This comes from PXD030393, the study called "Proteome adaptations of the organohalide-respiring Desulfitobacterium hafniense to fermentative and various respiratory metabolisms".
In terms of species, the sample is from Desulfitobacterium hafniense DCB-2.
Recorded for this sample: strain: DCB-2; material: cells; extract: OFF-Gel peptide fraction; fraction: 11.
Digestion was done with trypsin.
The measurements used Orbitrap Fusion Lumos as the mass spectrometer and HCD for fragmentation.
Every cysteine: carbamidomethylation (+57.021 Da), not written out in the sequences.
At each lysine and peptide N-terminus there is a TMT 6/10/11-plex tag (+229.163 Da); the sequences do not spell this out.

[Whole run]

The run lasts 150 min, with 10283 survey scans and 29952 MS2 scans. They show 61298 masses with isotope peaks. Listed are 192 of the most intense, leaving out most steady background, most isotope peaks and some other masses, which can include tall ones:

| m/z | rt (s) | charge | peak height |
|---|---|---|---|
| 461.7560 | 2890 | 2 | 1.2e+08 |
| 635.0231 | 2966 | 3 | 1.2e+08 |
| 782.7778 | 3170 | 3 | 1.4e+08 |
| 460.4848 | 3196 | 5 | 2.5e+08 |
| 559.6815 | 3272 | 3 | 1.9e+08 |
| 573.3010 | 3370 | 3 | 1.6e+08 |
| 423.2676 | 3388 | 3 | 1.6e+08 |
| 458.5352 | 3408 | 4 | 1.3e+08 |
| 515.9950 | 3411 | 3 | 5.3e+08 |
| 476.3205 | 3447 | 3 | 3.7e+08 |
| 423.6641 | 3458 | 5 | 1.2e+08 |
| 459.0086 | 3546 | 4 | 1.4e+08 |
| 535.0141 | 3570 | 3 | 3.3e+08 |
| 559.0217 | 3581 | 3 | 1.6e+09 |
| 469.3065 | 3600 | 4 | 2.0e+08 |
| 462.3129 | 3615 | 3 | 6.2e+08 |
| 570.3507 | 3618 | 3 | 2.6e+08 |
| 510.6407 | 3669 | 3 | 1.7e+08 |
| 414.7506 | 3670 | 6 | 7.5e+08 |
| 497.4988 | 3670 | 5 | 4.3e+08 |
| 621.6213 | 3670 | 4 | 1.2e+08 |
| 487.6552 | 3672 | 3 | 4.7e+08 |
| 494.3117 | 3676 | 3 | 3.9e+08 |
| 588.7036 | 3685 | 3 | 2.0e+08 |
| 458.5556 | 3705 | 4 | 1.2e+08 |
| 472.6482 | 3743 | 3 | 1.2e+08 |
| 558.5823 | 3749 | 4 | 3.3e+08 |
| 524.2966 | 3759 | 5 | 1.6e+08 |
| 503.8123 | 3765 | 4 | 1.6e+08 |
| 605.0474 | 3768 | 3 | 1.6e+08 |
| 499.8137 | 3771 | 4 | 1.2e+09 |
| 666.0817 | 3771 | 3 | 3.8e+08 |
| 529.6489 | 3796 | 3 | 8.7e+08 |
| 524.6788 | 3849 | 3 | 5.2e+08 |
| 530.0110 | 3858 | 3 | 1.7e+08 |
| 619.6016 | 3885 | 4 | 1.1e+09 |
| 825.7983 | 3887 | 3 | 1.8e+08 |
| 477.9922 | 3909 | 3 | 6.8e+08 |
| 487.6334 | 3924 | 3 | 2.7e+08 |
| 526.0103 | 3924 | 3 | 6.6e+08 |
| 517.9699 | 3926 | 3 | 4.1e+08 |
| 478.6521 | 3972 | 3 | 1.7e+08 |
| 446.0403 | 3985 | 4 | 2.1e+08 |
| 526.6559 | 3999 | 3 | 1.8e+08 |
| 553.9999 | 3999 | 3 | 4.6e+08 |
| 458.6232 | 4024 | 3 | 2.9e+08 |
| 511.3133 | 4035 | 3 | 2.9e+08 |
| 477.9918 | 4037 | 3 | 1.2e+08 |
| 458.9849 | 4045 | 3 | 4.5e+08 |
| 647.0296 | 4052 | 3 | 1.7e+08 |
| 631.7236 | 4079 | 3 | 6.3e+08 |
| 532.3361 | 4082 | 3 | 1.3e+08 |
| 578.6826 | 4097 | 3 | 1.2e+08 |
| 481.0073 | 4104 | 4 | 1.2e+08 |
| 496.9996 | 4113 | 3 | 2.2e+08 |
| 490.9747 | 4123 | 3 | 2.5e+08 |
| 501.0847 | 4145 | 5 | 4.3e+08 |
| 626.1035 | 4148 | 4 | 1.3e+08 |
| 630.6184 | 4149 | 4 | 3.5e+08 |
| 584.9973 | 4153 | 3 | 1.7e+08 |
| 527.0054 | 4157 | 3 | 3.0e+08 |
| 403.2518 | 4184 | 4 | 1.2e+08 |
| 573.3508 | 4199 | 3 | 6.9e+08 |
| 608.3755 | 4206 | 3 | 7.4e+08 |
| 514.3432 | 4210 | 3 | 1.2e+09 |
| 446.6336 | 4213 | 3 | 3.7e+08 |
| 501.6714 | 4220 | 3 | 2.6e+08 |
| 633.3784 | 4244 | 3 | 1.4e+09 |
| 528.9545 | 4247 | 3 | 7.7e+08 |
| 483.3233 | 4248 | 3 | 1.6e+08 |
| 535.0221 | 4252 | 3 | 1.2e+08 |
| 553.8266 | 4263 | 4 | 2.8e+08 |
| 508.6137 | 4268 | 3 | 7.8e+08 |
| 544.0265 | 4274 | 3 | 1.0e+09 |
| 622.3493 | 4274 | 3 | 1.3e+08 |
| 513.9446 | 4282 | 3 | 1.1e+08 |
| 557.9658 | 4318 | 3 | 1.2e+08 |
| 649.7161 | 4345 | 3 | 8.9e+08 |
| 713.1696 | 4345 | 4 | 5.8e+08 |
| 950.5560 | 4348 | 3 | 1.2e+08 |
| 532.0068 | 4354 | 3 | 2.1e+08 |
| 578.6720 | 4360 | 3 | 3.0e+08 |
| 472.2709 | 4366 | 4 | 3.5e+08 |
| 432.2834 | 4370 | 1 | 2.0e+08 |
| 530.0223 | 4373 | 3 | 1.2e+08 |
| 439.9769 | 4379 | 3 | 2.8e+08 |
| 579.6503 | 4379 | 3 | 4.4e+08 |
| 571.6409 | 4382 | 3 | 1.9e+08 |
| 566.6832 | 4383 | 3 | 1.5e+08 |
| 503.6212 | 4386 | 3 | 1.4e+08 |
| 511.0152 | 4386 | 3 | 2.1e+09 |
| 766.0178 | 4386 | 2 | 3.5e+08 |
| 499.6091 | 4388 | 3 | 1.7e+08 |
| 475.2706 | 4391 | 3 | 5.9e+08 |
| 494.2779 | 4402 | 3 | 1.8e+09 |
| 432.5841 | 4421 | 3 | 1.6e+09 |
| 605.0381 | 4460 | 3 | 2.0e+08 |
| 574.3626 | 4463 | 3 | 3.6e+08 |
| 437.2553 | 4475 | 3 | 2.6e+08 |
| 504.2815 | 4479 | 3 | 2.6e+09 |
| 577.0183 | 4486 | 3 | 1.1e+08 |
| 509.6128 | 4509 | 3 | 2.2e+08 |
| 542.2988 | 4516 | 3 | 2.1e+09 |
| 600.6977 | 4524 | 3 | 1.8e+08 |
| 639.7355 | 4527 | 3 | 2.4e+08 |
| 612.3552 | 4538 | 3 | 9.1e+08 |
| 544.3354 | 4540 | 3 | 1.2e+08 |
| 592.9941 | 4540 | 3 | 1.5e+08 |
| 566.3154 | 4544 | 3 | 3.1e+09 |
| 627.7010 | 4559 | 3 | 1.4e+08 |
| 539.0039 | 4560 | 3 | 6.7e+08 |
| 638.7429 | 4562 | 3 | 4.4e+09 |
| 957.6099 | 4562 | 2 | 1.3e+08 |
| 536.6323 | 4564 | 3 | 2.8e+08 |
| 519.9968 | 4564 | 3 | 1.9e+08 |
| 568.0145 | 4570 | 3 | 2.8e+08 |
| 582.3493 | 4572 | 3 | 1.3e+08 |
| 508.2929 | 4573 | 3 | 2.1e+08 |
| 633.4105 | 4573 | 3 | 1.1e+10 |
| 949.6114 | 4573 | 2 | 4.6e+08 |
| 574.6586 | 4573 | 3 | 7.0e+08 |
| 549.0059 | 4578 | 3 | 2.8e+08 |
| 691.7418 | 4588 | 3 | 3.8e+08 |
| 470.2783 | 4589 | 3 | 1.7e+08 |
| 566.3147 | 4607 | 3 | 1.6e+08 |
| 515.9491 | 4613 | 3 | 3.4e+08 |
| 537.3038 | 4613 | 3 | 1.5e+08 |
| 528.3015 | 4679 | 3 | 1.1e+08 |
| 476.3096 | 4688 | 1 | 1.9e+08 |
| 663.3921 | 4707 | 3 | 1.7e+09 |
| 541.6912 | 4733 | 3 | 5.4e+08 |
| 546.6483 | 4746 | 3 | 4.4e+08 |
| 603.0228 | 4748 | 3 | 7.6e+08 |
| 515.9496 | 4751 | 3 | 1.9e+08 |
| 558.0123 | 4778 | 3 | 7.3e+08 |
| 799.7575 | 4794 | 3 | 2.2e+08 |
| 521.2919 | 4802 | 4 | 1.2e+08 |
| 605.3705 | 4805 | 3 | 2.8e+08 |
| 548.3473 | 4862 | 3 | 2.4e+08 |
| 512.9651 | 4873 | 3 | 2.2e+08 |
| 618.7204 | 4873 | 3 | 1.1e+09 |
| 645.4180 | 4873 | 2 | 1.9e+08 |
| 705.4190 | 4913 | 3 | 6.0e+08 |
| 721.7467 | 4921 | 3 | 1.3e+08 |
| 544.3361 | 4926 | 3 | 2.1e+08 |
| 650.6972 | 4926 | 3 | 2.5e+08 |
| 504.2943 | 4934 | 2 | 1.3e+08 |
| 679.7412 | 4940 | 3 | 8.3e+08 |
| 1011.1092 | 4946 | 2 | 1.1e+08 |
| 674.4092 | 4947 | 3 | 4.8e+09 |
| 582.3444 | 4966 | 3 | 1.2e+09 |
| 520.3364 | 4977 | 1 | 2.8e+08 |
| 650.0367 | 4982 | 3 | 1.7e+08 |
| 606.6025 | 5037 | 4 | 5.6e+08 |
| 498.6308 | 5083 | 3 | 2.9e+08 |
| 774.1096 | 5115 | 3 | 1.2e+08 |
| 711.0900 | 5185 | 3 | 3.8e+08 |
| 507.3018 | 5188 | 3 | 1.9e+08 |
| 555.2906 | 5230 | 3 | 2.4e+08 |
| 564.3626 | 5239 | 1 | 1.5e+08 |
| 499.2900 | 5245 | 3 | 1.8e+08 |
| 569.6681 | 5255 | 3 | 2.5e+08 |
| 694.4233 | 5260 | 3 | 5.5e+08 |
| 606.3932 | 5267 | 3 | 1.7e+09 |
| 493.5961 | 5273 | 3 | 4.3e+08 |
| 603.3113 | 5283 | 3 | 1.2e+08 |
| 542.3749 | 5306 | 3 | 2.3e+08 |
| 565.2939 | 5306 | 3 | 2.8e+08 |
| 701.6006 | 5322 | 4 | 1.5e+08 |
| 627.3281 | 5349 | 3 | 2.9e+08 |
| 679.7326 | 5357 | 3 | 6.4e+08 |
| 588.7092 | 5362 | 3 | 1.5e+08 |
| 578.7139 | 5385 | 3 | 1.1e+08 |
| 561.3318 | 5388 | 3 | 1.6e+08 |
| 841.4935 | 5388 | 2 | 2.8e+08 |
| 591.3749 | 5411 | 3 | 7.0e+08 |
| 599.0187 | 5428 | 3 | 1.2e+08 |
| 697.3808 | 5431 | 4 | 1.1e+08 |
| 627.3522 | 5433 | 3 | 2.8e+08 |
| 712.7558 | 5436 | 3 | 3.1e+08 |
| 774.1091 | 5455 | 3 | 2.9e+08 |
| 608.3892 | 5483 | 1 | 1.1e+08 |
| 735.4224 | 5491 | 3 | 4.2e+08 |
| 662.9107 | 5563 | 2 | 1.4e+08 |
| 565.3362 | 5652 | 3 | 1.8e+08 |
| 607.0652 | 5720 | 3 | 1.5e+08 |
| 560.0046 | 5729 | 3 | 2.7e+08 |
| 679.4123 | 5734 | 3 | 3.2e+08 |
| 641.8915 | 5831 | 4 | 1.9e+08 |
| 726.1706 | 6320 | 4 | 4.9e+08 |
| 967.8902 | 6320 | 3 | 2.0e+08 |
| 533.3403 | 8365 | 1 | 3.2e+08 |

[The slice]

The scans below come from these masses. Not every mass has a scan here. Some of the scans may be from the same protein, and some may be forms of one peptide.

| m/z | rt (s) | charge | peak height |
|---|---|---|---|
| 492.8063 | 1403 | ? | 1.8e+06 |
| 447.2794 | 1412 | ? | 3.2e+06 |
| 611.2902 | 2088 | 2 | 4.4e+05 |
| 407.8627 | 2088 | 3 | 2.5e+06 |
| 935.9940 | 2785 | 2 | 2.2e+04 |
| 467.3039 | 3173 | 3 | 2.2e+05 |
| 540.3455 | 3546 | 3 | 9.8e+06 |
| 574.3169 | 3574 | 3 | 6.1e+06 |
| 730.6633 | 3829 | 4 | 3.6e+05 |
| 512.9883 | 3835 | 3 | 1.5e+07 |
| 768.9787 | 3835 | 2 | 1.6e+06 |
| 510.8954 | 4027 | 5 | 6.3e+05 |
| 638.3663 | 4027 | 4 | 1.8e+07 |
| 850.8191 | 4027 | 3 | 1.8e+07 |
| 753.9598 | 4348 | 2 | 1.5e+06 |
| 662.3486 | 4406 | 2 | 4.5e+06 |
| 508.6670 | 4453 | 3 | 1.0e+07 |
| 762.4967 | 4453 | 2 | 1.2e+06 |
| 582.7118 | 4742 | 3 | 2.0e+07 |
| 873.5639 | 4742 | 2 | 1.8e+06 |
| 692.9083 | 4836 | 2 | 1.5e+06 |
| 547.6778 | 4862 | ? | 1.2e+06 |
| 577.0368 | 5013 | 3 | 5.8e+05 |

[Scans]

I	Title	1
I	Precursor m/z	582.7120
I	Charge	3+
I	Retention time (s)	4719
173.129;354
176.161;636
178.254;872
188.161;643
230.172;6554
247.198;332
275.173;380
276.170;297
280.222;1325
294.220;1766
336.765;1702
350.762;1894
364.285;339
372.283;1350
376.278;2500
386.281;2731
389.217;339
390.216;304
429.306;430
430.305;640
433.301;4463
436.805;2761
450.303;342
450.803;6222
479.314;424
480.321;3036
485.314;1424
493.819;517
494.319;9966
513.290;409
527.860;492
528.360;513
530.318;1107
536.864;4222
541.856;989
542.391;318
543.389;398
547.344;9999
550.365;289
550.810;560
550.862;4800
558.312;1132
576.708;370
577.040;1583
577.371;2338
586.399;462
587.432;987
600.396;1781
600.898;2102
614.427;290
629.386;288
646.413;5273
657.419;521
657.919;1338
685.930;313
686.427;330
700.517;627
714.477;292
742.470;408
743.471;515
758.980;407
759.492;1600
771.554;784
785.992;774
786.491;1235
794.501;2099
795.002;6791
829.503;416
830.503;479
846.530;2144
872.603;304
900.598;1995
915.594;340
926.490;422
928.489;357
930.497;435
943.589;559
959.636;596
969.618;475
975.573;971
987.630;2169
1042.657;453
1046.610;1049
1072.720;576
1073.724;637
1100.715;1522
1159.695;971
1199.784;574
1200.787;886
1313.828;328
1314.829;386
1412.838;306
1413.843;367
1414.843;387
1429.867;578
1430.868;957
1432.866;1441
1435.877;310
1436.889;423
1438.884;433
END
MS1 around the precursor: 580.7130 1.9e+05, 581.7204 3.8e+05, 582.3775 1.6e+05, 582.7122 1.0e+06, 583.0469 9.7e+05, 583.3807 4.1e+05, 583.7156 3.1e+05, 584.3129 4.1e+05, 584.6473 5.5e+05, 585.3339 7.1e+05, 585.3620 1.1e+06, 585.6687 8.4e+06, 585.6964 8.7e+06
Match: KLAESLVNGK (very high)
From: UPF0251 protein Dhaf_1981 (Dhaf_1981, B8FRA6) (or a close relative)
Interpreted peaks:
| m/z | ion |
|---|---|
| 230.17 | intact tag |
| 294.22 | b1++ |
| 350.76 | b2++ |
| 376.28 | y1+ |
| 386.28 | b3++ |
| 433.30 | y2+ |
| 450.80 | b4++ |
| 485.31 | b5-H2O++ |
| 494.32 | b5++ |
| 530.32 | y3-NH3+ |
| 541.86 | b6-H2O++ |
| 547.34 | y3+ |
| 550.86 | b6++ |
| 576.71 | parent-H2O+++ |
| 577.04 | parent-NH3+++ |
| 577.37 | parent-NH3+++ isotope |
| 587.43 | b1+ |
| 600.40 | b7++ |
| 600.90 | b7++ isotope |
| 629.39 | y4-NH3+ |
| 646.41 | y4+ |
| 657.42 | b8++ |
| 685.93 | b9++ |
| 686.43 | b9++ isotope |
| 700.52 | b2+ |
| 742.47 | y5-NH3+ |
| 759.49 | y5+ |
| 771.55 | b3+ |
| 829.50 | y6-NH3+ |
| 846.53 | y6+ |
| 872.60 | a4+ |
| 900.60 | b4+ |
| 959.64 | a5+ |
| 969.62 | b5-H2O+ |
| 975.57 | y7+ |
| 987.63 | b5+ |
| 1046.61 | y8+ |
| 1072.72 | a6+ |
| 1073.72 | a6+ isotope |
| 1100.72 | b6+ |
| 1159.70 | y9+ |
| 1199.78 | b7+ |
| 1313.83 | b8+ |
| 1314.83 | b8+ isotope |

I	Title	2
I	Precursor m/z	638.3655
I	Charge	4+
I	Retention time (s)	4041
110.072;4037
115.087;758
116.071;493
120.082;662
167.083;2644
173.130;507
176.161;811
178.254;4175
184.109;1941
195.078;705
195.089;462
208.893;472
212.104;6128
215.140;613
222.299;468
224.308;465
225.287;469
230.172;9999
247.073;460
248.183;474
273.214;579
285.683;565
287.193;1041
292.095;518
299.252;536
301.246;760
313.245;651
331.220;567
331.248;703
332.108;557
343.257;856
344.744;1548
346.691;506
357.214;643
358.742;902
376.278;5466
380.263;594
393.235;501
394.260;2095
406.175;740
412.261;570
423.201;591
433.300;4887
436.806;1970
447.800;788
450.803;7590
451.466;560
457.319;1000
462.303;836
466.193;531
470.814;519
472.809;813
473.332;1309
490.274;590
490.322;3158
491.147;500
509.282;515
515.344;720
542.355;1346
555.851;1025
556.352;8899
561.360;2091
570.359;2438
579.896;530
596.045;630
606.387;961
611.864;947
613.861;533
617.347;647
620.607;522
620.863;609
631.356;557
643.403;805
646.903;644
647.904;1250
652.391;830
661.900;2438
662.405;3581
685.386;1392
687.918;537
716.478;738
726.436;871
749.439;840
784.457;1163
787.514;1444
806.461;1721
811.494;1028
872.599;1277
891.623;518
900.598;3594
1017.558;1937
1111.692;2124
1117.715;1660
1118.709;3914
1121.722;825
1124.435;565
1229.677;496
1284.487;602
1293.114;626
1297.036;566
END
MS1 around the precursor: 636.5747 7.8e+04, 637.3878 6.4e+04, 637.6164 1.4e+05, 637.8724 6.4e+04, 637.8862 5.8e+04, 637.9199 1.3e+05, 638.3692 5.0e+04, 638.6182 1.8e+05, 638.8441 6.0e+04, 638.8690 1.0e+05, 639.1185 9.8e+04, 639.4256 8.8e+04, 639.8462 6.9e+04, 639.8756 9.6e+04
Match: KEALPNPNPNPNGSTANK (very high)
From: Polyribonucleotide nucleotidyltransferase (pnp, B8FR00)
Interpreted peaks:
| m/z | ion |
|---|---|
| 230.17 | intact tag |
| 358.74 | b2++ |
| 376.28 | y1+ |
| 394.26 | b3++ |
| 423.20 | internal PNPN |
| 450.80 | b4++ |
| 490.32 | y2+ |
| 509.28 | y8++ |
| 556.35 | b6++ |
| 561.36 | y3+ |
| 661.90 | b8++ |
| 662.41 | y4+ |
| 716.48 | b2+ |
| 749.44 | y5+ |
| 787.51 | b3+ |
| 806.46 | y6+ |
| 872.60 | a4+ |
| 900.60 | b4+ |
| 1017.56 | y8+ |
| 1111.69 | b6+ |

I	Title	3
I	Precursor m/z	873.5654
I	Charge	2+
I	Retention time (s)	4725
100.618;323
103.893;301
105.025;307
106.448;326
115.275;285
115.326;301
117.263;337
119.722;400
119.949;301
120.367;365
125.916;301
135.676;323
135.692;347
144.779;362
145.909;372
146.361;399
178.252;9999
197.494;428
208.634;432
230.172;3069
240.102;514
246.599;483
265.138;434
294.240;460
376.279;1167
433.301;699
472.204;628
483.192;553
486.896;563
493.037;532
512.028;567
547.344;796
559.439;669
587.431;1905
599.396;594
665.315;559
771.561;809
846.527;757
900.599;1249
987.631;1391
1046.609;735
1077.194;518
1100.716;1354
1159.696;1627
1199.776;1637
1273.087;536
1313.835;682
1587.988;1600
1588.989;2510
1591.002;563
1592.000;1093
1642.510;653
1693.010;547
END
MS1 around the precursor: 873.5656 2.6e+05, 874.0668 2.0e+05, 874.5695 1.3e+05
Same neutral mass as scan 1, at another charge and at about the same time. The peaks in common include that scan's b7+, b8+, y1+, y2+, y3+, y6+, y8+ and y9+.
Match: KLAESLVNGK (very high)
From: UPF0251 protein Dhaf_1981 (Dhaf_1981, B8FRA6) (or a close relative)
Interpreted peaks:
| m/z | ion |
|---|---|
| 230.17 | intact tag |
| 376.28 | y1+ |
| 433.30 | y2+ |
| 547.34 | y3+ |
| 559.44 | a1+ |
| 587.43 | b1+ |
| 771.56 | b3+ |
| 846.53 | y6+ |
| 900.60 | b4+ |
| 987.63 | b5+ |
| 1046.61 | y8+ |
| 1100.72 | b6+ |
| 1159.70 | y9+ |
| 1199.78 | b7+ |
| 1313.84 | b8+ |

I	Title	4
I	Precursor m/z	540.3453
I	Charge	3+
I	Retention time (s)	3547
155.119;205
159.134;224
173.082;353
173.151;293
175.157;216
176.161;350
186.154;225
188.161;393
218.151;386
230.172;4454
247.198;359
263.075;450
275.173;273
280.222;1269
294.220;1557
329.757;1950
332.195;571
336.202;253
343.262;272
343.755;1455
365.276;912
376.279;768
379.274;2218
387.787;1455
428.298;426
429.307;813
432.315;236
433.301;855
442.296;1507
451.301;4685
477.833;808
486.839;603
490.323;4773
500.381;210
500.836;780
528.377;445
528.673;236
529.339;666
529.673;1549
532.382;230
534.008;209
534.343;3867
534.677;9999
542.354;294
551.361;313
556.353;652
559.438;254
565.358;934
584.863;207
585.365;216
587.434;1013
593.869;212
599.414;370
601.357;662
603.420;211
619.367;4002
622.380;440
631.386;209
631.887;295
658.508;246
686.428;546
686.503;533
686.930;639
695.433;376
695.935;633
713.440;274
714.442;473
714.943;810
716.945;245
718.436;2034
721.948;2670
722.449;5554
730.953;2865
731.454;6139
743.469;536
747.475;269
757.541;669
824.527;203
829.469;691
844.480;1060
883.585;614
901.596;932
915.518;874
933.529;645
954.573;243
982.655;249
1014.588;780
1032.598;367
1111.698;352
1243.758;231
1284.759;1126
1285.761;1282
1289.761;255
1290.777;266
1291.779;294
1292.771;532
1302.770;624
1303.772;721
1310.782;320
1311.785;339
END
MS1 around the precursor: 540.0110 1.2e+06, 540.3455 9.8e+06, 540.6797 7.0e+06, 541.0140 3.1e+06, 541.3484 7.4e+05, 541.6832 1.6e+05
Match: not identified

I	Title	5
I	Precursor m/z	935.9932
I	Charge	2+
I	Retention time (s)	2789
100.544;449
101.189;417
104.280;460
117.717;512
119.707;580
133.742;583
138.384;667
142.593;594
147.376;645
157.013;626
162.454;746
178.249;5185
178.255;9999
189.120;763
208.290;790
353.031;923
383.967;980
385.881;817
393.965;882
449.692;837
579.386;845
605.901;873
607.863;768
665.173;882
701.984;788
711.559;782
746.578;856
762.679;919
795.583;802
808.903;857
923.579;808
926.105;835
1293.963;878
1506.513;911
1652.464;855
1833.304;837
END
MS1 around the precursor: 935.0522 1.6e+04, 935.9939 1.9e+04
Match: unidentified

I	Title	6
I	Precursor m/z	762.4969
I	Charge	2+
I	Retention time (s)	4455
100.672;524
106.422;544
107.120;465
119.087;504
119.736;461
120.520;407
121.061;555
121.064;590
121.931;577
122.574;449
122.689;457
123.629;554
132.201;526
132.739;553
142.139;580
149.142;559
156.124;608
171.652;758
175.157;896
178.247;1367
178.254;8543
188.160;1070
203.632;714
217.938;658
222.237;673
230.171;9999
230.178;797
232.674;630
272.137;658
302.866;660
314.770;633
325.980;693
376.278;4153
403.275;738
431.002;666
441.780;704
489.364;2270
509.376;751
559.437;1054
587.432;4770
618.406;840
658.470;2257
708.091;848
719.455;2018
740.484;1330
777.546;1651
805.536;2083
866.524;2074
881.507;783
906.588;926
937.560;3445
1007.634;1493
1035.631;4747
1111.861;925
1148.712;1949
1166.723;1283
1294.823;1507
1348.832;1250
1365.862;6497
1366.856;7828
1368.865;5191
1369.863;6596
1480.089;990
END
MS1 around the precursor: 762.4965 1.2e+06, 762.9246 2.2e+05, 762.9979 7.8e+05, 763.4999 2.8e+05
Match: KAFTEIK (very high)
From: GmrSD restriction endonucleases N-terminal domain-containing protein (Dhaf_0643, B8FVS2)
Interpreted peaks:
| m/z | ion |
|---|---|
| 230.17 | intact tag |
| 376.28 | y1+ |
| 489.36 | y2+ |
| 559.44 | a1+ |
| 587.43 | b1+ |
| 618.41 | y3+ |
| 658.47 | b2+ |
| 719.46 | y4+ |
| 777.55 | a3+ |
| 805.54 | b3+ |
| 866.52 | y5+ |
| 906.59 | b4+ |
| 937.56 | y6+ |
| 1007.63 | a5+ |
| 1035.63 | b5+ |
| 1148.71 | b6+ |

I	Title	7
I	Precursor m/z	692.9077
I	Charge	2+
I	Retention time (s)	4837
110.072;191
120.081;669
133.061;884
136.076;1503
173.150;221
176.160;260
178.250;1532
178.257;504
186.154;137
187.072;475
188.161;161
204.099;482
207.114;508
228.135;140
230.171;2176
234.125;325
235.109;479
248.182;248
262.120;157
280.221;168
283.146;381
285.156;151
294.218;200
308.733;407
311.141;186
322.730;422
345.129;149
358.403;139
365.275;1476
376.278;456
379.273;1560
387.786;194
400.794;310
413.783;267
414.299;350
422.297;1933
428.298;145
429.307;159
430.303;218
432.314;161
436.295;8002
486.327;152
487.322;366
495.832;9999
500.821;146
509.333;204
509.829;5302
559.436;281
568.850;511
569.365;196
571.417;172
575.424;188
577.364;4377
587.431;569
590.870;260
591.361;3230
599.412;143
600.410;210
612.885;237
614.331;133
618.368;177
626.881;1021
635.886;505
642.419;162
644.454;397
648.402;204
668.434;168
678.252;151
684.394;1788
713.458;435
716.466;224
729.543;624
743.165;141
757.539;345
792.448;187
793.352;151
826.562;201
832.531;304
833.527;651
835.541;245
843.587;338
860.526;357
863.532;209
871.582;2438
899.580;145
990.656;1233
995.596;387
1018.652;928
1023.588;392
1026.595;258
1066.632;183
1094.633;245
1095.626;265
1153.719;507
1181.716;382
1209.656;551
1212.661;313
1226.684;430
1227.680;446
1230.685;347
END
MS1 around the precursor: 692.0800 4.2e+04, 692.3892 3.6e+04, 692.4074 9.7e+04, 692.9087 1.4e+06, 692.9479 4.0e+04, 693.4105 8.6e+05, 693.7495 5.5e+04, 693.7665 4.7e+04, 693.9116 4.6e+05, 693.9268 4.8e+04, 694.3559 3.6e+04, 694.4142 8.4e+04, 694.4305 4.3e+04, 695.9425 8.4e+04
Match: KGLNFYAN (very high)
From: 3-isopropylmalate dehydrogenase (leuB, Q24XT2)
Interpreted peaks:
| m/z | ion |
|---|---|
| 120.08 | F immonium |
| 133.06 | y1+ |
| 136.08 | Y immonium |
| 187.07 | y2-NH3+ |
| 204.10 | y2+ |
| 207.11 | internal YA-CO |
| 228.14 | internal LN |
| 230.17 | intact tag |
| 234.13 | internal NF-CO |
| 235.11 | internal YA |
| 262.12 | internal NF |
| 283.15 | internal FY-CO |
| 285.16 | internal GLN |
| 311.14 | internal FY |
| 436.30 | b4++ |
| 500.82 | b5-H2O++ |
| 509.83 | b5++ |
| 559.44 | a1+ |
| 587.43 | b1+ |
| 591.36 | b6++ |
| 618.37 | b7-NH3++ |
| 626.88 | b7++ |
| 644.45 | b2+ |
| 684.39 | parent-NH3++ |
| 729.54 | a3+ |
| 757.54 | b3+ |
| 843.59 | a4+ |
| 871.58 | b4+ |
| 990.66 | a5+ |
| 1018.65 | b5+ |
| 1153.72 | a6+ |
| 1181.72 | b6+ |

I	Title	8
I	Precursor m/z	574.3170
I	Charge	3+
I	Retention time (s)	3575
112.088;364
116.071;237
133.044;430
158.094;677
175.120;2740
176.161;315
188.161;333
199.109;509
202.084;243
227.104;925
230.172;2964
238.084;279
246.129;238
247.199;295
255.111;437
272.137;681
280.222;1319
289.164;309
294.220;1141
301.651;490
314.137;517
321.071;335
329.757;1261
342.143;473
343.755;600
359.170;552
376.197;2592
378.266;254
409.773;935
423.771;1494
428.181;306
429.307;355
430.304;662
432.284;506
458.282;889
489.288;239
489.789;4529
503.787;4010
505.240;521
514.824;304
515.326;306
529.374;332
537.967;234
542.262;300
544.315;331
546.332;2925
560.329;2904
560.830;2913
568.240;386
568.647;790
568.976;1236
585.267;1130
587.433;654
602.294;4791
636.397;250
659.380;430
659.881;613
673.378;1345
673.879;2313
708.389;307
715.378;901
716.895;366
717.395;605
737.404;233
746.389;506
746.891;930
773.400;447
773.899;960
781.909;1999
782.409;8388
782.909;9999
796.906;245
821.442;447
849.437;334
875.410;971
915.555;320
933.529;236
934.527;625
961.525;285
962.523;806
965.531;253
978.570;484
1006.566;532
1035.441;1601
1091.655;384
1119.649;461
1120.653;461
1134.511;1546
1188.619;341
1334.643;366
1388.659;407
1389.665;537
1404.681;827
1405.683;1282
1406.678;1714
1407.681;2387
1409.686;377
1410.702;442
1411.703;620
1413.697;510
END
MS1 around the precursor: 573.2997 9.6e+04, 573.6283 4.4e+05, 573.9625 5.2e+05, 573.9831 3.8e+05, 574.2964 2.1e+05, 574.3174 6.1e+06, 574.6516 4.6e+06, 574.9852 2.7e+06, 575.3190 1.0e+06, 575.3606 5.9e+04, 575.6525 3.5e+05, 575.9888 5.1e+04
Match: KVCCLPESNR (very high)
From: UPF0251 protein Dhaf_1981 (Dhaf_1981, B8FRA6) (or a close relative)
Interpreted peaks:
| m/z | ion |
|---|---|
| 112.09 | R-NH3 immonium |
| 133.04 | C(cam) immonium |
| 158.09 | y1-NH3+ |
| 175.12 | y1+ |
| 230.17 | intact tag |
| 272.14 | y2-NH3+ |
| 289.16 | y2+ |
| 294.22 | b1++ |
| 301.65 | y5++ |
| 314.14 | internal PES |
| 343.76 | b2++ |
| 359.17 | y3-NH3+ |
| 376.20 | y3+ |
| 423.77 | b3++ |
| 428.18 | internal PESN |
| 503.79 | b4++ |
| 505.24 | y4+ |
| 560.33 | b5++ |
| 560.83 | b5++ isotope |
| 568.65 | parent-NH3+++ |
| 568.98 | parent-NH3+++ isotope |
| 585.27 | y5-NH3+ |
| 587.43 | b1+ |
| 602.29 | y5+ |
| 673.38 | b7++ |
| 715.38 | y6+ |
| 716.90 | b8++ |
| 717.40 | b8++ isotope |
| 875.41 | y7+ |
| 978.57 | a4+ |
| 1006.57 | b4+ |
| 1035.44 | y8+ |
| 1091.66 | a5+ |
| 1119.65 | b5+ |
| 1120.65 | b5+ isotope |
| 1134.51 | y9+ |

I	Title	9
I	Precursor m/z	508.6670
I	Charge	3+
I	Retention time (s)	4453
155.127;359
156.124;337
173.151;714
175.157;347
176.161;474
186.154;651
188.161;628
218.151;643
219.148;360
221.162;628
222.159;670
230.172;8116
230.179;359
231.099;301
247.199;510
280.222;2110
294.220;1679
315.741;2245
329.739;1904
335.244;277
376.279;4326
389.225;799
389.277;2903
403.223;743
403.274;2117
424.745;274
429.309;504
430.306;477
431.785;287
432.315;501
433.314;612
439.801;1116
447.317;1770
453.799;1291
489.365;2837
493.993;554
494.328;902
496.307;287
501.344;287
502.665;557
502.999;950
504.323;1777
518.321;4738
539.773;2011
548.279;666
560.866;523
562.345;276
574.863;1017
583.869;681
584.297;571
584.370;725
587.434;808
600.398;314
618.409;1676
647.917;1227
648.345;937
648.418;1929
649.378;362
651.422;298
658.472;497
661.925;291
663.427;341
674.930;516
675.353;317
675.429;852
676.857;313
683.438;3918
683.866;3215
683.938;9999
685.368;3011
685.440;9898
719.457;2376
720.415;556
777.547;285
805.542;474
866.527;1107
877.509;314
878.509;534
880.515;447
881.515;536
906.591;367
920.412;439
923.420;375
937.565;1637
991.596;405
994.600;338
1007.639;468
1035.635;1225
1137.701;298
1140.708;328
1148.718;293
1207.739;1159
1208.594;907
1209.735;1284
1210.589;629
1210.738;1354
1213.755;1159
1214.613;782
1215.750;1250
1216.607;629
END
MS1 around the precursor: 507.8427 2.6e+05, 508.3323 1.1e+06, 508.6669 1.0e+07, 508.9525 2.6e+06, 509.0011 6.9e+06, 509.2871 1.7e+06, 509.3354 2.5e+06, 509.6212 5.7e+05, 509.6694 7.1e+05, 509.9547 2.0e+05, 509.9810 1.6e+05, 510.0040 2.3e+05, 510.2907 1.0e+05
Same neutral mass as scan 6, at another charge and at about the same time. The peaks in common include scan 6's b5+, b6+, y1+, y2+, y3+, y4+, y5+ and y6+.
Match: KAFTEIK (very high)
From: GmrSD restriction endonucleases N-terminal domain-containing protein (Dhaf_0643, B8FVS2)
Interpreted peaks:
| m/z | ion |
|---|---|
| 230.17 | intact tag |
| 294.22 | b1++ |
| 329.74 | b2++ |
| 376.28 | y1+ |
| 403.27 | b3++ |
| 453.80 | b4++ |
| 489.37 | y2+ |
| 502.67 | parent-H2O+++ |
| 503.00 | parent-H2O+++ isotope |
| 518.32 | b5++ |
| 574.86 | b6++ |
| 587.43 | b1+ |
| 600.40 | y3-H2O+ |
| 618.41 | y3+ |
| 658.47 | b2+ |
| 719.46 | y4+ |
| 777.55 | a3+ |
| 805.54 | b3+ |
| 866.53 | y5+ |
| 906.59 | b4+ |
| 937.57 | y6+ |
| 1007.64 | a5+ |
| 1035.64 | b5+ |
| 1148.72 | b6+ |

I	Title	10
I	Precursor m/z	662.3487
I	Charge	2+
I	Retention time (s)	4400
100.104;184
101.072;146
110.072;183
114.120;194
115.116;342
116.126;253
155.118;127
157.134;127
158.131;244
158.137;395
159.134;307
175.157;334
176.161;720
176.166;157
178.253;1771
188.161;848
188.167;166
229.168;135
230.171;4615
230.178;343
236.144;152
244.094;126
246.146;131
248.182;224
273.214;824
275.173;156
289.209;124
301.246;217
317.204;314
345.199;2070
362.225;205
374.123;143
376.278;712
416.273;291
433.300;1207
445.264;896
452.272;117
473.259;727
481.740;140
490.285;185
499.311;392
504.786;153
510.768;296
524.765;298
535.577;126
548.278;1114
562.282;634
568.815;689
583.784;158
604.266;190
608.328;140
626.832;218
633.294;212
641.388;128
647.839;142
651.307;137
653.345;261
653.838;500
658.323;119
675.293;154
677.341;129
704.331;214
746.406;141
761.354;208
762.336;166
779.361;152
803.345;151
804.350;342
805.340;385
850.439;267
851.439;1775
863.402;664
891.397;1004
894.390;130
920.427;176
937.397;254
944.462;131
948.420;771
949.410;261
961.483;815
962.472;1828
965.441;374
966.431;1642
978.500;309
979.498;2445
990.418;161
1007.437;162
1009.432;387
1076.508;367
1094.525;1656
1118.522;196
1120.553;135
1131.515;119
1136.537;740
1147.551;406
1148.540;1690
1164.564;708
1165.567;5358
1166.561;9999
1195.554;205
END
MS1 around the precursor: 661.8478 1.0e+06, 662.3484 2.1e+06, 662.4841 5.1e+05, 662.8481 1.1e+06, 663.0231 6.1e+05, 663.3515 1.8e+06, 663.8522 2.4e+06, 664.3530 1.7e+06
Match: AGDSDSEGK (very low)
From: Tyrosine recombinase XerC (xerC, B8FPN6), if the peptide is right
Interpreted peaks:
| m/z | ion |
|---|---|
| 230.17 | intact tag |
| 273.21 | a1+ |
| 376.28 | y1+ |
| 416.27 | y2-NH3+ |
| 433.30 | y2+ |
| 445.26 | a3+ |
| 473.26 | b3+ |
| 653.35 | parent-H2O++ |
| 653.84 | parent-NH3++ |
| 851.44 | y6+ |
| 863.40 | a7+ |
| 891.40 | b7+ |
| 920.43 | a8+ |
| 948.42 | b8+ |

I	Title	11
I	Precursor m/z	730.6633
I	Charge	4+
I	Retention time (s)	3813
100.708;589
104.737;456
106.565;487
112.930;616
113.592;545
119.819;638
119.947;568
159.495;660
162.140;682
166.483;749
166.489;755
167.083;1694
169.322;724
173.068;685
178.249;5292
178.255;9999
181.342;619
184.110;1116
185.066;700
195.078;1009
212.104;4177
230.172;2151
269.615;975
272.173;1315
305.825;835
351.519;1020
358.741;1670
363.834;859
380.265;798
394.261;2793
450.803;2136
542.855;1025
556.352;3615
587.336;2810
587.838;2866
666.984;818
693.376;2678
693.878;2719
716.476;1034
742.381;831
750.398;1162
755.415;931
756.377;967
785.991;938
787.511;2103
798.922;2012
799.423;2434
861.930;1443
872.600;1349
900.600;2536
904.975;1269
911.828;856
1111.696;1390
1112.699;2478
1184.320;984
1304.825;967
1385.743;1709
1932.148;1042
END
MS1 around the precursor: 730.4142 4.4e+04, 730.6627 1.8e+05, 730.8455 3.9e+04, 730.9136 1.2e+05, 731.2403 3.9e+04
Match: KEALPNPNPNPN(deam)GSTANKNPR as its M+1 isotope (moderate)
From: Polyribonucleotide nucleotidyltransferase (pnp, B8FR00), if the peptide is right
Interpreted peaks:
| m/z | ion |
|---|---|
| 230.17 | intact tag |
| 272.17 | y2+ |
| 358.74 | b2++ |
| 394.26 | b3++ |
| 450.80 | b4++ |
| 556.35 | b6++ |
| 587.34 | y9++ |
| 587.84 | y9++ isotope |
| 693.38 | y11++ |
| 693.88 | y11++ isotope |
| 716.48 | b2+ |
| 750.40 | y12++ |
| 787.51 | b3+ |
| 798.92 | y13++ |
| 799.42 | y13++ isotope |
| 872.60 | a4+ |
| 900.60 | b4+ |
| 1111.70 | b6+ |
| 1112.70 | b6+ isotope |
| 1385.74 | y11+ |

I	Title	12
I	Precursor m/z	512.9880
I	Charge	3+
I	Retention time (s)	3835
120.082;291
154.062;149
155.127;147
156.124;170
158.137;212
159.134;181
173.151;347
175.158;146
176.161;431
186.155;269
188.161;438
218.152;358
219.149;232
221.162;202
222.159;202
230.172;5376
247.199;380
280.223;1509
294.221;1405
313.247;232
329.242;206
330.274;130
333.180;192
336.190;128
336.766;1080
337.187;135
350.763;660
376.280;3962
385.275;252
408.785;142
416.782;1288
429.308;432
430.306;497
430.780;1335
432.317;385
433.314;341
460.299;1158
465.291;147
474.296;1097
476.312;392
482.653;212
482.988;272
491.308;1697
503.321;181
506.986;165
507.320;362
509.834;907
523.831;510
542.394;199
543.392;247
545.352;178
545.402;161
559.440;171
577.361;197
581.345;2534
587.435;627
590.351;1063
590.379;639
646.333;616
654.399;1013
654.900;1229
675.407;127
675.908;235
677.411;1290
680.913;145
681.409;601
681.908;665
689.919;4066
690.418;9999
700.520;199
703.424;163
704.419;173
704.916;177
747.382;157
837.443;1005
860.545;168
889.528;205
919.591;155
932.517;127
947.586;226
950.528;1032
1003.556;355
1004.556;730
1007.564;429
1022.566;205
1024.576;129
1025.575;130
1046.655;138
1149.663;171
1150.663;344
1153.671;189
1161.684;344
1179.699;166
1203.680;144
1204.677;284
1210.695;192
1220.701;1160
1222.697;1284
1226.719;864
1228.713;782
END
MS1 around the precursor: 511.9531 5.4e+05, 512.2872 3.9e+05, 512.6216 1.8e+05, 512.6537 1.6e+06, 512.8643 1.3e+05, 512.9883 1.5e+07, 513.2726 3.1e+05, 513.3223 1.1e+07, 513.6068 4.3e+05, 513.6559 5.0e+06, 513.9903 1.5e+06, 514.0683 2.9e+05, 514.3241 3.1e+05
Match: KLCSVDK (very high)
From: 3-isopropylmalate dehydrogenase (leuB, Q24XT2)
Interpreted peaks:
| m/z | ion |
|---|---|
| 230.17 | intact tag |
| 294.22 | b1++ |
| 350.76 | b2++ |
| 376.28 | y1+ |
| 430.78 | b3++ |
| 465.29 | b4-H2O++ |
| 474.30 | b4++ |
| 491.31 | y2+ |
| 506.99 | parent-H2O+++ |
| 507.32 | parent-NH3+++ |
| 523.83 | b5++ |
| 559.44 | a1+ |
| 581.35 | b6++ |
| 587.44 | b1+ |
| 590.38 | y3+ |
| 677.41 | y4+ |
| 700.52 | b2+ |
| 837.44 | y5+ |
| 860.55 | b3+ |
| 919.59 | a4+ |
| 932.52 | y6-H2O+ |
| 947.59 | b4+ |
| 950.53 | y6+ |
| 1046.66 | b5+ |
| 1161.68 | b6+ |

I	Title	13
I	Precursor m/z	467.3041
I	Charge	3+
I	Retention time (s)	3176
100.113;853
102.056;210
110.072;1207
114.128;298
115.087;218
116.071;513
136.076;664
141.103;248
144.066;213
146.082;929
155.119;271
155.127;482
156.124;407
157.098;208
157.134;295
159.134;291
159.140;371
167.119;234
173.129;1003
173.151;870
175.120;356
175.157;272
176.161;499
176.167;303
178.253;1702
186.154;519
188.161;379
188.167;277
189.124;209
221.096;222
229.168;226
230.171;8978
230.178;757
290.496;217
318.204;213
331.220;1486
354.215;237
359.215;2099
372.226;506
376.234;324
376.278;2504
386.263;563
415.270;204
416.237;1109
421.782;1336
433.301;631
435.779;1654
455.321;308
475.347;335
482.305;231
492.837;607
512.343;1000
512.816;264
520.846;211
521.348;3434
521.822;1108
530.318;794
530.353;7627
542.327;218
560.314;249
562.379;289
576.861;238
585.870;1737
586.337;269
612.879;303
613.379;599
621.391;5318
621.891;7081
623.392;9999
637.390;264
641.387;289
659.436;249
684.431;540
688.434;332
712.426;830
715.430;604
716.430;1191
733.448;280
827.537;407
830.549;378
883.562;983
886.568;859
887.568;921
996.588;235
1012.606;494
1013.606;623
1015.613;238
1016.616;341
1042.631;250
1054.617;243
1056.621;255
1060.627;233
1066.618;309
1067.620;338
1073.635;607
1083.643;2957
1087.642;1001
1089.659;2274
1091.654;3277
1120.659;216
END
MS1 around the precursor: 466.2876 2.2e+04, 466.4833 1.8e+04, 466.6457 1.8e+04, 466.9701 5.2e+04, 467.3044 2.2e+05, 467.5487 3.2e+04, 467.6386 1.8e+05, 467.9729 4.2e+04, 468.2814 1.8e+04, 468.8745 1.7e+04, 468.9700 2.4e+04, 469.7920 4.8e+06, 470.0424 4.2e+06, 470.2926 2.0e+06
Match: EGPKPGK (high)
From: Tyrosine recombinase XerC (xerC, B8FPN6)
Interpreted peaks:
| m/z | ion |
|---|---|
| 102.06 | E immonium |
| 230.17 | intact tag |
| 331.22 | a1+ |
| 359.22 | b1+ |
| 376.28 | y1+ |
| 416.24 | b2+ |
| 433.30 | y2+ |
| 435.78 | b4++ |
| 492.84 | y5++ |
| 512.34 | y3-H2O+ |
| 512.82 | b6++ |
| 521.35 | y6++ |
| 530.35 | y3+ |

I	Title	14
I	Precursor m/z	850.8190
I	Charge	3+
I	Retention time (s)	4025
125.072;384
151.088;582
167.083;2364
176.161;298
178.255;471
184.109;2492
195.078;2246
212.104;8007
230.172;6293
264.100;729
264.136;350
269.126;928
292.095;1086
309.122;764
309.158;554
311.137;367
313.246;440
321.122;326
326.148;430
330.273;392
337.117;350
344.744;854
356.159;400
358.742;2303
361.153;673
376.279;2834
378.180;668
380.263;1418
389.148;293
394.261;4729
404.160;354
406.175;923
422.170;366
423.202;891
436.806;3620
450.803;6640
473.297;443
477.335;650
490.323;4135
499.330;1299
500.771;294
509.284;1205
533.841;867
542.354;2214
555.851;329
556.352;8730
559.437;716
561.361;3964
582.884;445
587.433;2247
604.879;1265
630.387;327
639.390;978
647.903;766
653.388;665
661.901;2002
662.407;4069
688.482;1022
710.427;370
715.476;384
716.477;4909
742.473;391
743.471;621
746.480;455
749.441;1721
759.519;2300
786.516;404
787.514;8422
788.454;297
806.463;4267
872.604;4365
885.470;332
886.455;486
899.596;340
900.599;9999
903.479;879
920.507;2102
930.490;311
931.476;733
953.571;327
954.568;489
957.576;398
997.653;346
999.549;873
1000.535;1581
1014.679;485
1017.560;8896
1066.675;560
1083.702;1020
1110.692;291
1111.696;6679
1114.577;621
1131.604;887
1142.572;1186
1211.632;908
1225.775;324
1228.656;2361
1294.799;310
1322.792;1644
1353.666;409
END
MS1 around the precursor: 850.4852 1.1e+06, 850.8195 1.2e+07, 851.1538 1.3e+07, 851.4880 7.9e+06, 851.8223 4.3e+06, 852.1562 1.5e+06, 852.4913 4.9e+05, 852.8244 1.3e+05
Same neutral mass as scan 2, in a different charge state and at about the same time. Recurring here: that scan's y1+, y2+, y3+, y4+, y5+, y6+, y8+ and y8++.
Match: KEALPNPNPNPNGSTANK (very high)
From: Polyribonucleotide nucleotidyltransferase (pnp, B8FR00)
Interpreted peaks:
| m/z | ion |
|---|---|
| 184.11 | internal PN-CO |
| 212.10 | internal PN |
| 230.17 | intact tag |
| 269.13 | internal PNG |
| 309.16 | internal PNP |
| 326.15 | internal NPN |
| 356.16 | internal PNGS |
| 358.74 | b2++ |
| 376.28 | y1+ |
| 394.26 | b3++ |
| 423.20 | internal PNPN |
| 450.80 | b4++ |
| 473.30 | y2-NH3+ |
| 490.32 | y2+ |
| 499.33 | b5++ |
| 500.77 | y8-NH3++ |
| 509.28 | y8++ |
| 556.35 | b6++ |
| 559.44 | a1+ |
| 561.36 | y3+ |
| 587.43 | b1+ |
| 604.88 | b7++ |
| 653.39 | b8-NH3++ |
| 661.90 | b8++ |
| 662.41 | y4+ |
| 688.48 | a2+ |
| 710.43 | b9++ |
| 716.48 | b2+ |
| 749.44 | y5+ |
| 759.52 | a3+ |
| 787.51 | b3+ |
| 788.45 | y6-H2O+ |
| 806.46 | y6+ |
| 872.60 | a4+ |
| 900.60 | b4+ |
| 903.48 | y7-NH3+ |
| 920.51 | y7+ |
| 997.65 | b5+ |
| 999.55 | y8-H2O+ |
| 1000.54 | y8-NH3+ |
| 1017.56 | y8+ |
| 1083.70 | a6+ |
| 1111.70 | b6+ |
| 1114.58 | y9-NH3+ |
| 1131.60 | y9+ |
| 1211.63 | y10-NH3+ |
| 1228.66 | y10+ |
| 1294.80 | a8+ |
| 1322.79 | b8+ |

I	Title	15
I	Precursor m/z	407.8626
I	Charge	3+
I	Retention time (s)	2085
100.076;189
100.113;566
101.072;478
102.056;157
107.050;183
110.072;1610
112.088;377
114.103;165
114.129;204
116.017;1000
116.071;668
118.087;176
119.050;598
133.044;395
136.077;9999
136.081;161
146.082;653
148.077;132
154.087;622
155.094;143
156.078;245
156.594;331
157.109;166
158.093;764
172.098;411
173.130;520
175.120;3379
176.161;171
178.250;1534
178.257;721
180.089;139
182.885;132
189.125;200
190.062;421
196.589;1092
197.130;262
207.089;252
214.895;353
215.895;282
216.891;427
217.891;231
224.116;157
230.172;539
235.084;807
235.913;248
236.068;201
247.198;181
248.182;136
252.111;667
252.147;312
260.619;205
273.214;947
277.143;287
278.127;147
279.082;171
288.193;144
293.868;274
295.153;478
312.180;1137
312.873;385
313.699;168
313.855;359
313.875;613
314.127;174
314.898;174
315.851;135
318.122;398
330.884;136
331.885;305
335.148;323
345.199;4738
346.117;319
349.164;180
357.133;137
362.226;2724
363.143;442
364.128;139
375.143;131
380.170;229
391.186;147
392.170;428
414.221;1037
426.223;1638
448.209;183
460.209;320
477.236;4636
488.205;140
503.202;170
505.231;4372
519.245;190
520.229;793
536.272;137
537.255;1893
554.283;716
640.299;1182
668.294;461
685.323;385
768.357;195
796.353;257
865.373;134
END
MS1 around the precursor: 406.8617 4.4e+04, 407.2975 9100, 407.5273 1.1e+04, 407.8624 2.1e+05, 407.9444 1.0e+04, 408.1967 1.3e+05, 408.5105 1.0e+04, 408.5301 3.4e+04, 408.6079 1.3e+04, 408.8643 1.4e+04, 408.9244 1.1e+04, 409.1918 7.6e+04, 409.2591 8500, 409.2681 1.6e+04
Match: DCYQNHR (very high)
From: Uncharacterized protein (Dhaf_4753, B8FYZ6)
Interpreted peaks:
| m/z | ion |
|---|---|
| 101.07 | Q immonium |
| 110.07 | H immonium |
| 112.09 | R-NH3 immonium |
| 133.04 | C(cam) immonium |
| 136.08 | Y immonium |
| 156.59 | y2++ |
| 157.11 | y1-H2O+ |
| 158.09 | y1-NH3+ |
| 175.12 | y1+ |
| 224.12 | internal NH-CO |
| 230.17 | intact tag |
| 252.11 | internal NH |
| 295.15 | y2-NH3+ |
| 312.18 | y2+ |
| 345.20 | b1+ |
| 380.17 | internal QNH |
| 426.22 | y3+ |
| 477.24 | a2+ |
| 505.23 | b2+ |
| 536.27 | y4-H2O+ |
| 537.26 | y4-NH3+ |
| 554.28 | y4+ |
| 640.30 | a3+ |
| 668.29 | b3+ |
| 768.36 | a4+ |
| 796.35 | b4+ |

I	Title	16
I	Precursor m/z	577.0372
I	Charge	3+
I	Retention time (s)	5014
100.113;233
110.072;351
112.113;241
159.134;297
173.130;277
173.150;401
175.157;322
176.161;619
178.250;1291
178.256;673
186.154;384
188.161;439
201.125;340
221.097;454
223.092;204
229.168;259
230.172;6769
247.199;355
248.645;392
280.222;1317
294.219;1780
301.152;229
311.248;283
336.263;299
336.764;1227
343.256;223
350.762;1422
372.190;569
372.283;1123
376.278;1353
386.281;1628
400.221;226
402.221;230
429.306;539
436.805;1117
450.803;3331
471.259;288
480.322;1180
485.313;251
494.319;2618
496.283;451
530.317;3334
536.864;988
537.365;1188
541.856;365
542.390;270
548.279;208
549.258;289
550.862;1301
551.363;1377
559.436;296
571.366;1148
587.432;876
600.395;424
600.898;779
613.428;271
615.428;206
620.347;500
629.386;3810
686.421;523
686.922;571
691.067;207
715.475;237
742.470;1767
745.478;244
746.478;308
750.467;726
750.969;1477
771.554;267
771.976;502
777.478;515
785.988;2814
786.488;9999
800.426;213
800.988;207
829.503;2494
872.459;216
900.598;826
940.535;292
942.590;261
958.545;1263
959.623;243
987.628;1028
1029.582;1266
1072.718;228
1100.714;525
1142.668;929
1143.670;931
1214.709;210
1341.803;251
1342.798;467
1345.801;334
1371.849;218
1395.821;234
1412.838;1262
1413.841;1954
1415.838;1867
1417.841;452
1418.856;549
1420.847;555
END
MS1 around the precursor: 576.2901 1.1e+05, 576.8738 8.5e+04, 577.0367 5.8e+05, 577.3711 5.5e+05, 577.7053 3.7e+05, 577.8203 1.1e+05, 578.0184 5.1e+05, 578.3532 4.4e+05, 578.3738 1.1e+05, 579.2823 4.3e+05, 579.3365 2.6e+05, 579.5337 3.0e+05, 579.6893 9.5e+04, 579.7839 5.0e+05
Compared with scan 1, this peptide measures about 17.02 Da lighter. The peaks in common include that scan's b4+, b4++, b5+, b5++, b6+, b6++, b7++ and y1+. Moved by the same mass: scan 1's y3+ to 530.32, y4+ to 629.39, y5+ to 742.47, y6+ to 829.50, y7+ to 958.55.
Match: KLAESLVN(-nh3)GK (moderate)
From: UPF0251 protein Dhaf_1981 (Dhaf_1981, B8FRA6) (or a close relative), if the peptide is right
Interpreted peaks:
| m/z | ion |
|---|---|
| 230.17 | intact tag |
| 294.22 | b1++ |
| 350.76 | b2++ |
| 376.28 | y1+ |
| 386.28 | b3++ |
| 450.80 | b4++ |
| 471.26 | y7-NH3++ |
| 485.31 | b5-H2O++ |
| 494.32 | b5++ |
| 530.32 | y3+ |
| 541.86 | b6-H2O++ |
| 550.86 | b6++ |
| 551.36 | b6++ isotope |
| 559.44 | a1+ |
| 587.43 | b1+ |
| 600.40 | b7++ |
| 629.39 | y4+ |
| 742.47 | y5+ |
| 771.55 | b3+ |
| 829.50 | y6+ |
| 900.60 | b4+ |
| 940.54 | y7-H2O+ |
| 958.55 | y7+ |
| 987.63 | b5+ |
| 1029.58 | y8+ |
| 1072.72 | a6+ |
| 1100.71 | b6+ |
| 1142.67 | y9+ |
| 1143.67 | y9+ isotope |

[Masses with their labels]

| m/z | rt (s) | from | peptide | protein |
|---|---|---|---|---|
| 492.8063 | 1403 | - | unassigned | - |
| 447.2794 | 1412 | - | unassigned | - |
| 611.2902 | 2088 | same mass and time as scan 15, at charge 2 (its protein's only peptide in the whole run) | DCYQNHR | Uncharacterized protein (B8FYZ6) (rests on one peptide) |
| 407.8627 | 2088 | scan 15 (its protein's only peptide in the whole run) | DCYQNHR | Uncharacterized protein (B8FYZ6) (rests on one peptide) |
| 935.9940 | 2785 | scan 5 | unassigned | - |
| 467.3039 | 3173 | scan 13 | EGPKPGK | xerC |
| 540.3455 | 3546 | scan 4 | unassigned | - |
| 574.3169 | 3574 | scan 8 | KVCCLPESNR | Dhaf_1981 (or a close relative) |
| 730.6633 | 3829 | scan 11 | KEALPNPNPNPN(deam)GSTANKNPR as its M+1 isotope (uncertain) | pnp, if the peptide is right |
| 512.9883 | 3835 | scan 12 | KLCSVDK | leuB |
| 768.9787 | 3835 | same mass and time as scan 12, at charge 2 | KLCSVDK | leuB |
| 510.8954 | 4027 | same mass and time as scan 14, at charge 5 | KEALPNPNPNPNGSTANK | pnp |
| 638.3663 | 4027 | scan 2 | KEALPNPNPNPNGSTANK | pnp |
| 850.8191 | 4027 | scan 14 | KEALPNPNPNPNGSTANK | pnp |
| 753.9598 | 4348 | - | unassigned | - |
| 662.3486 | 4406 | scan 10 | AGDSDSEGK (only a guess) | xerC, if the peptide is right |
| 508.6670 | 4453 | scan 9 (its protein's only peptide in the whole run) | KAFTEIK | GmrSD restriction endonucleases N-terminal domain-containing protein (B8FVS2) (rests on one peptide) |
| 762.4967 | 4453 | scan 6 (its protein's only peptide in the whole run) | KAFTEIK | GmrSD restriction endonucleases N-terminal domain-containing protein (B8FVS2) (rests on one peptide) |
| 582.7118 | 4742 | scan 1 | KLAESLVNGK | Dhaf_1981 (or a close relative) |
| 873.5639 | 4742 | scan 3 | KLAESLVNGK | Dhaf_1981 (or a close relative) |
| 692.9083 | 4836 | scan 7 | KGLNFYAN | leuB |
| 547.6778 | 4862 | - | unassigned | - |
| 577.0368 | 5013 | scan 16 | KLAESLVN(-nh3)GK (uncertain) | Dhaf_1981 (or a close relative), if the peptide is right |

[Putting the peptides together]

- Scans 1, 3 and 8: 2 peptides of UPF0251 protein Dhaf_1981 (Dhaf_1981, B8FRA6). These scans cover residues 9-18 and 76-85 of its 125 residues. Each could also come from a close relative. Scan 16 may belong here too.
- Scans 7 and 12: 2 peptides of 3-isopropylmalate dehydrogenase (leuB, Q24XT2). These scans cover residues 97-104 and 182-188 of its 352 residues.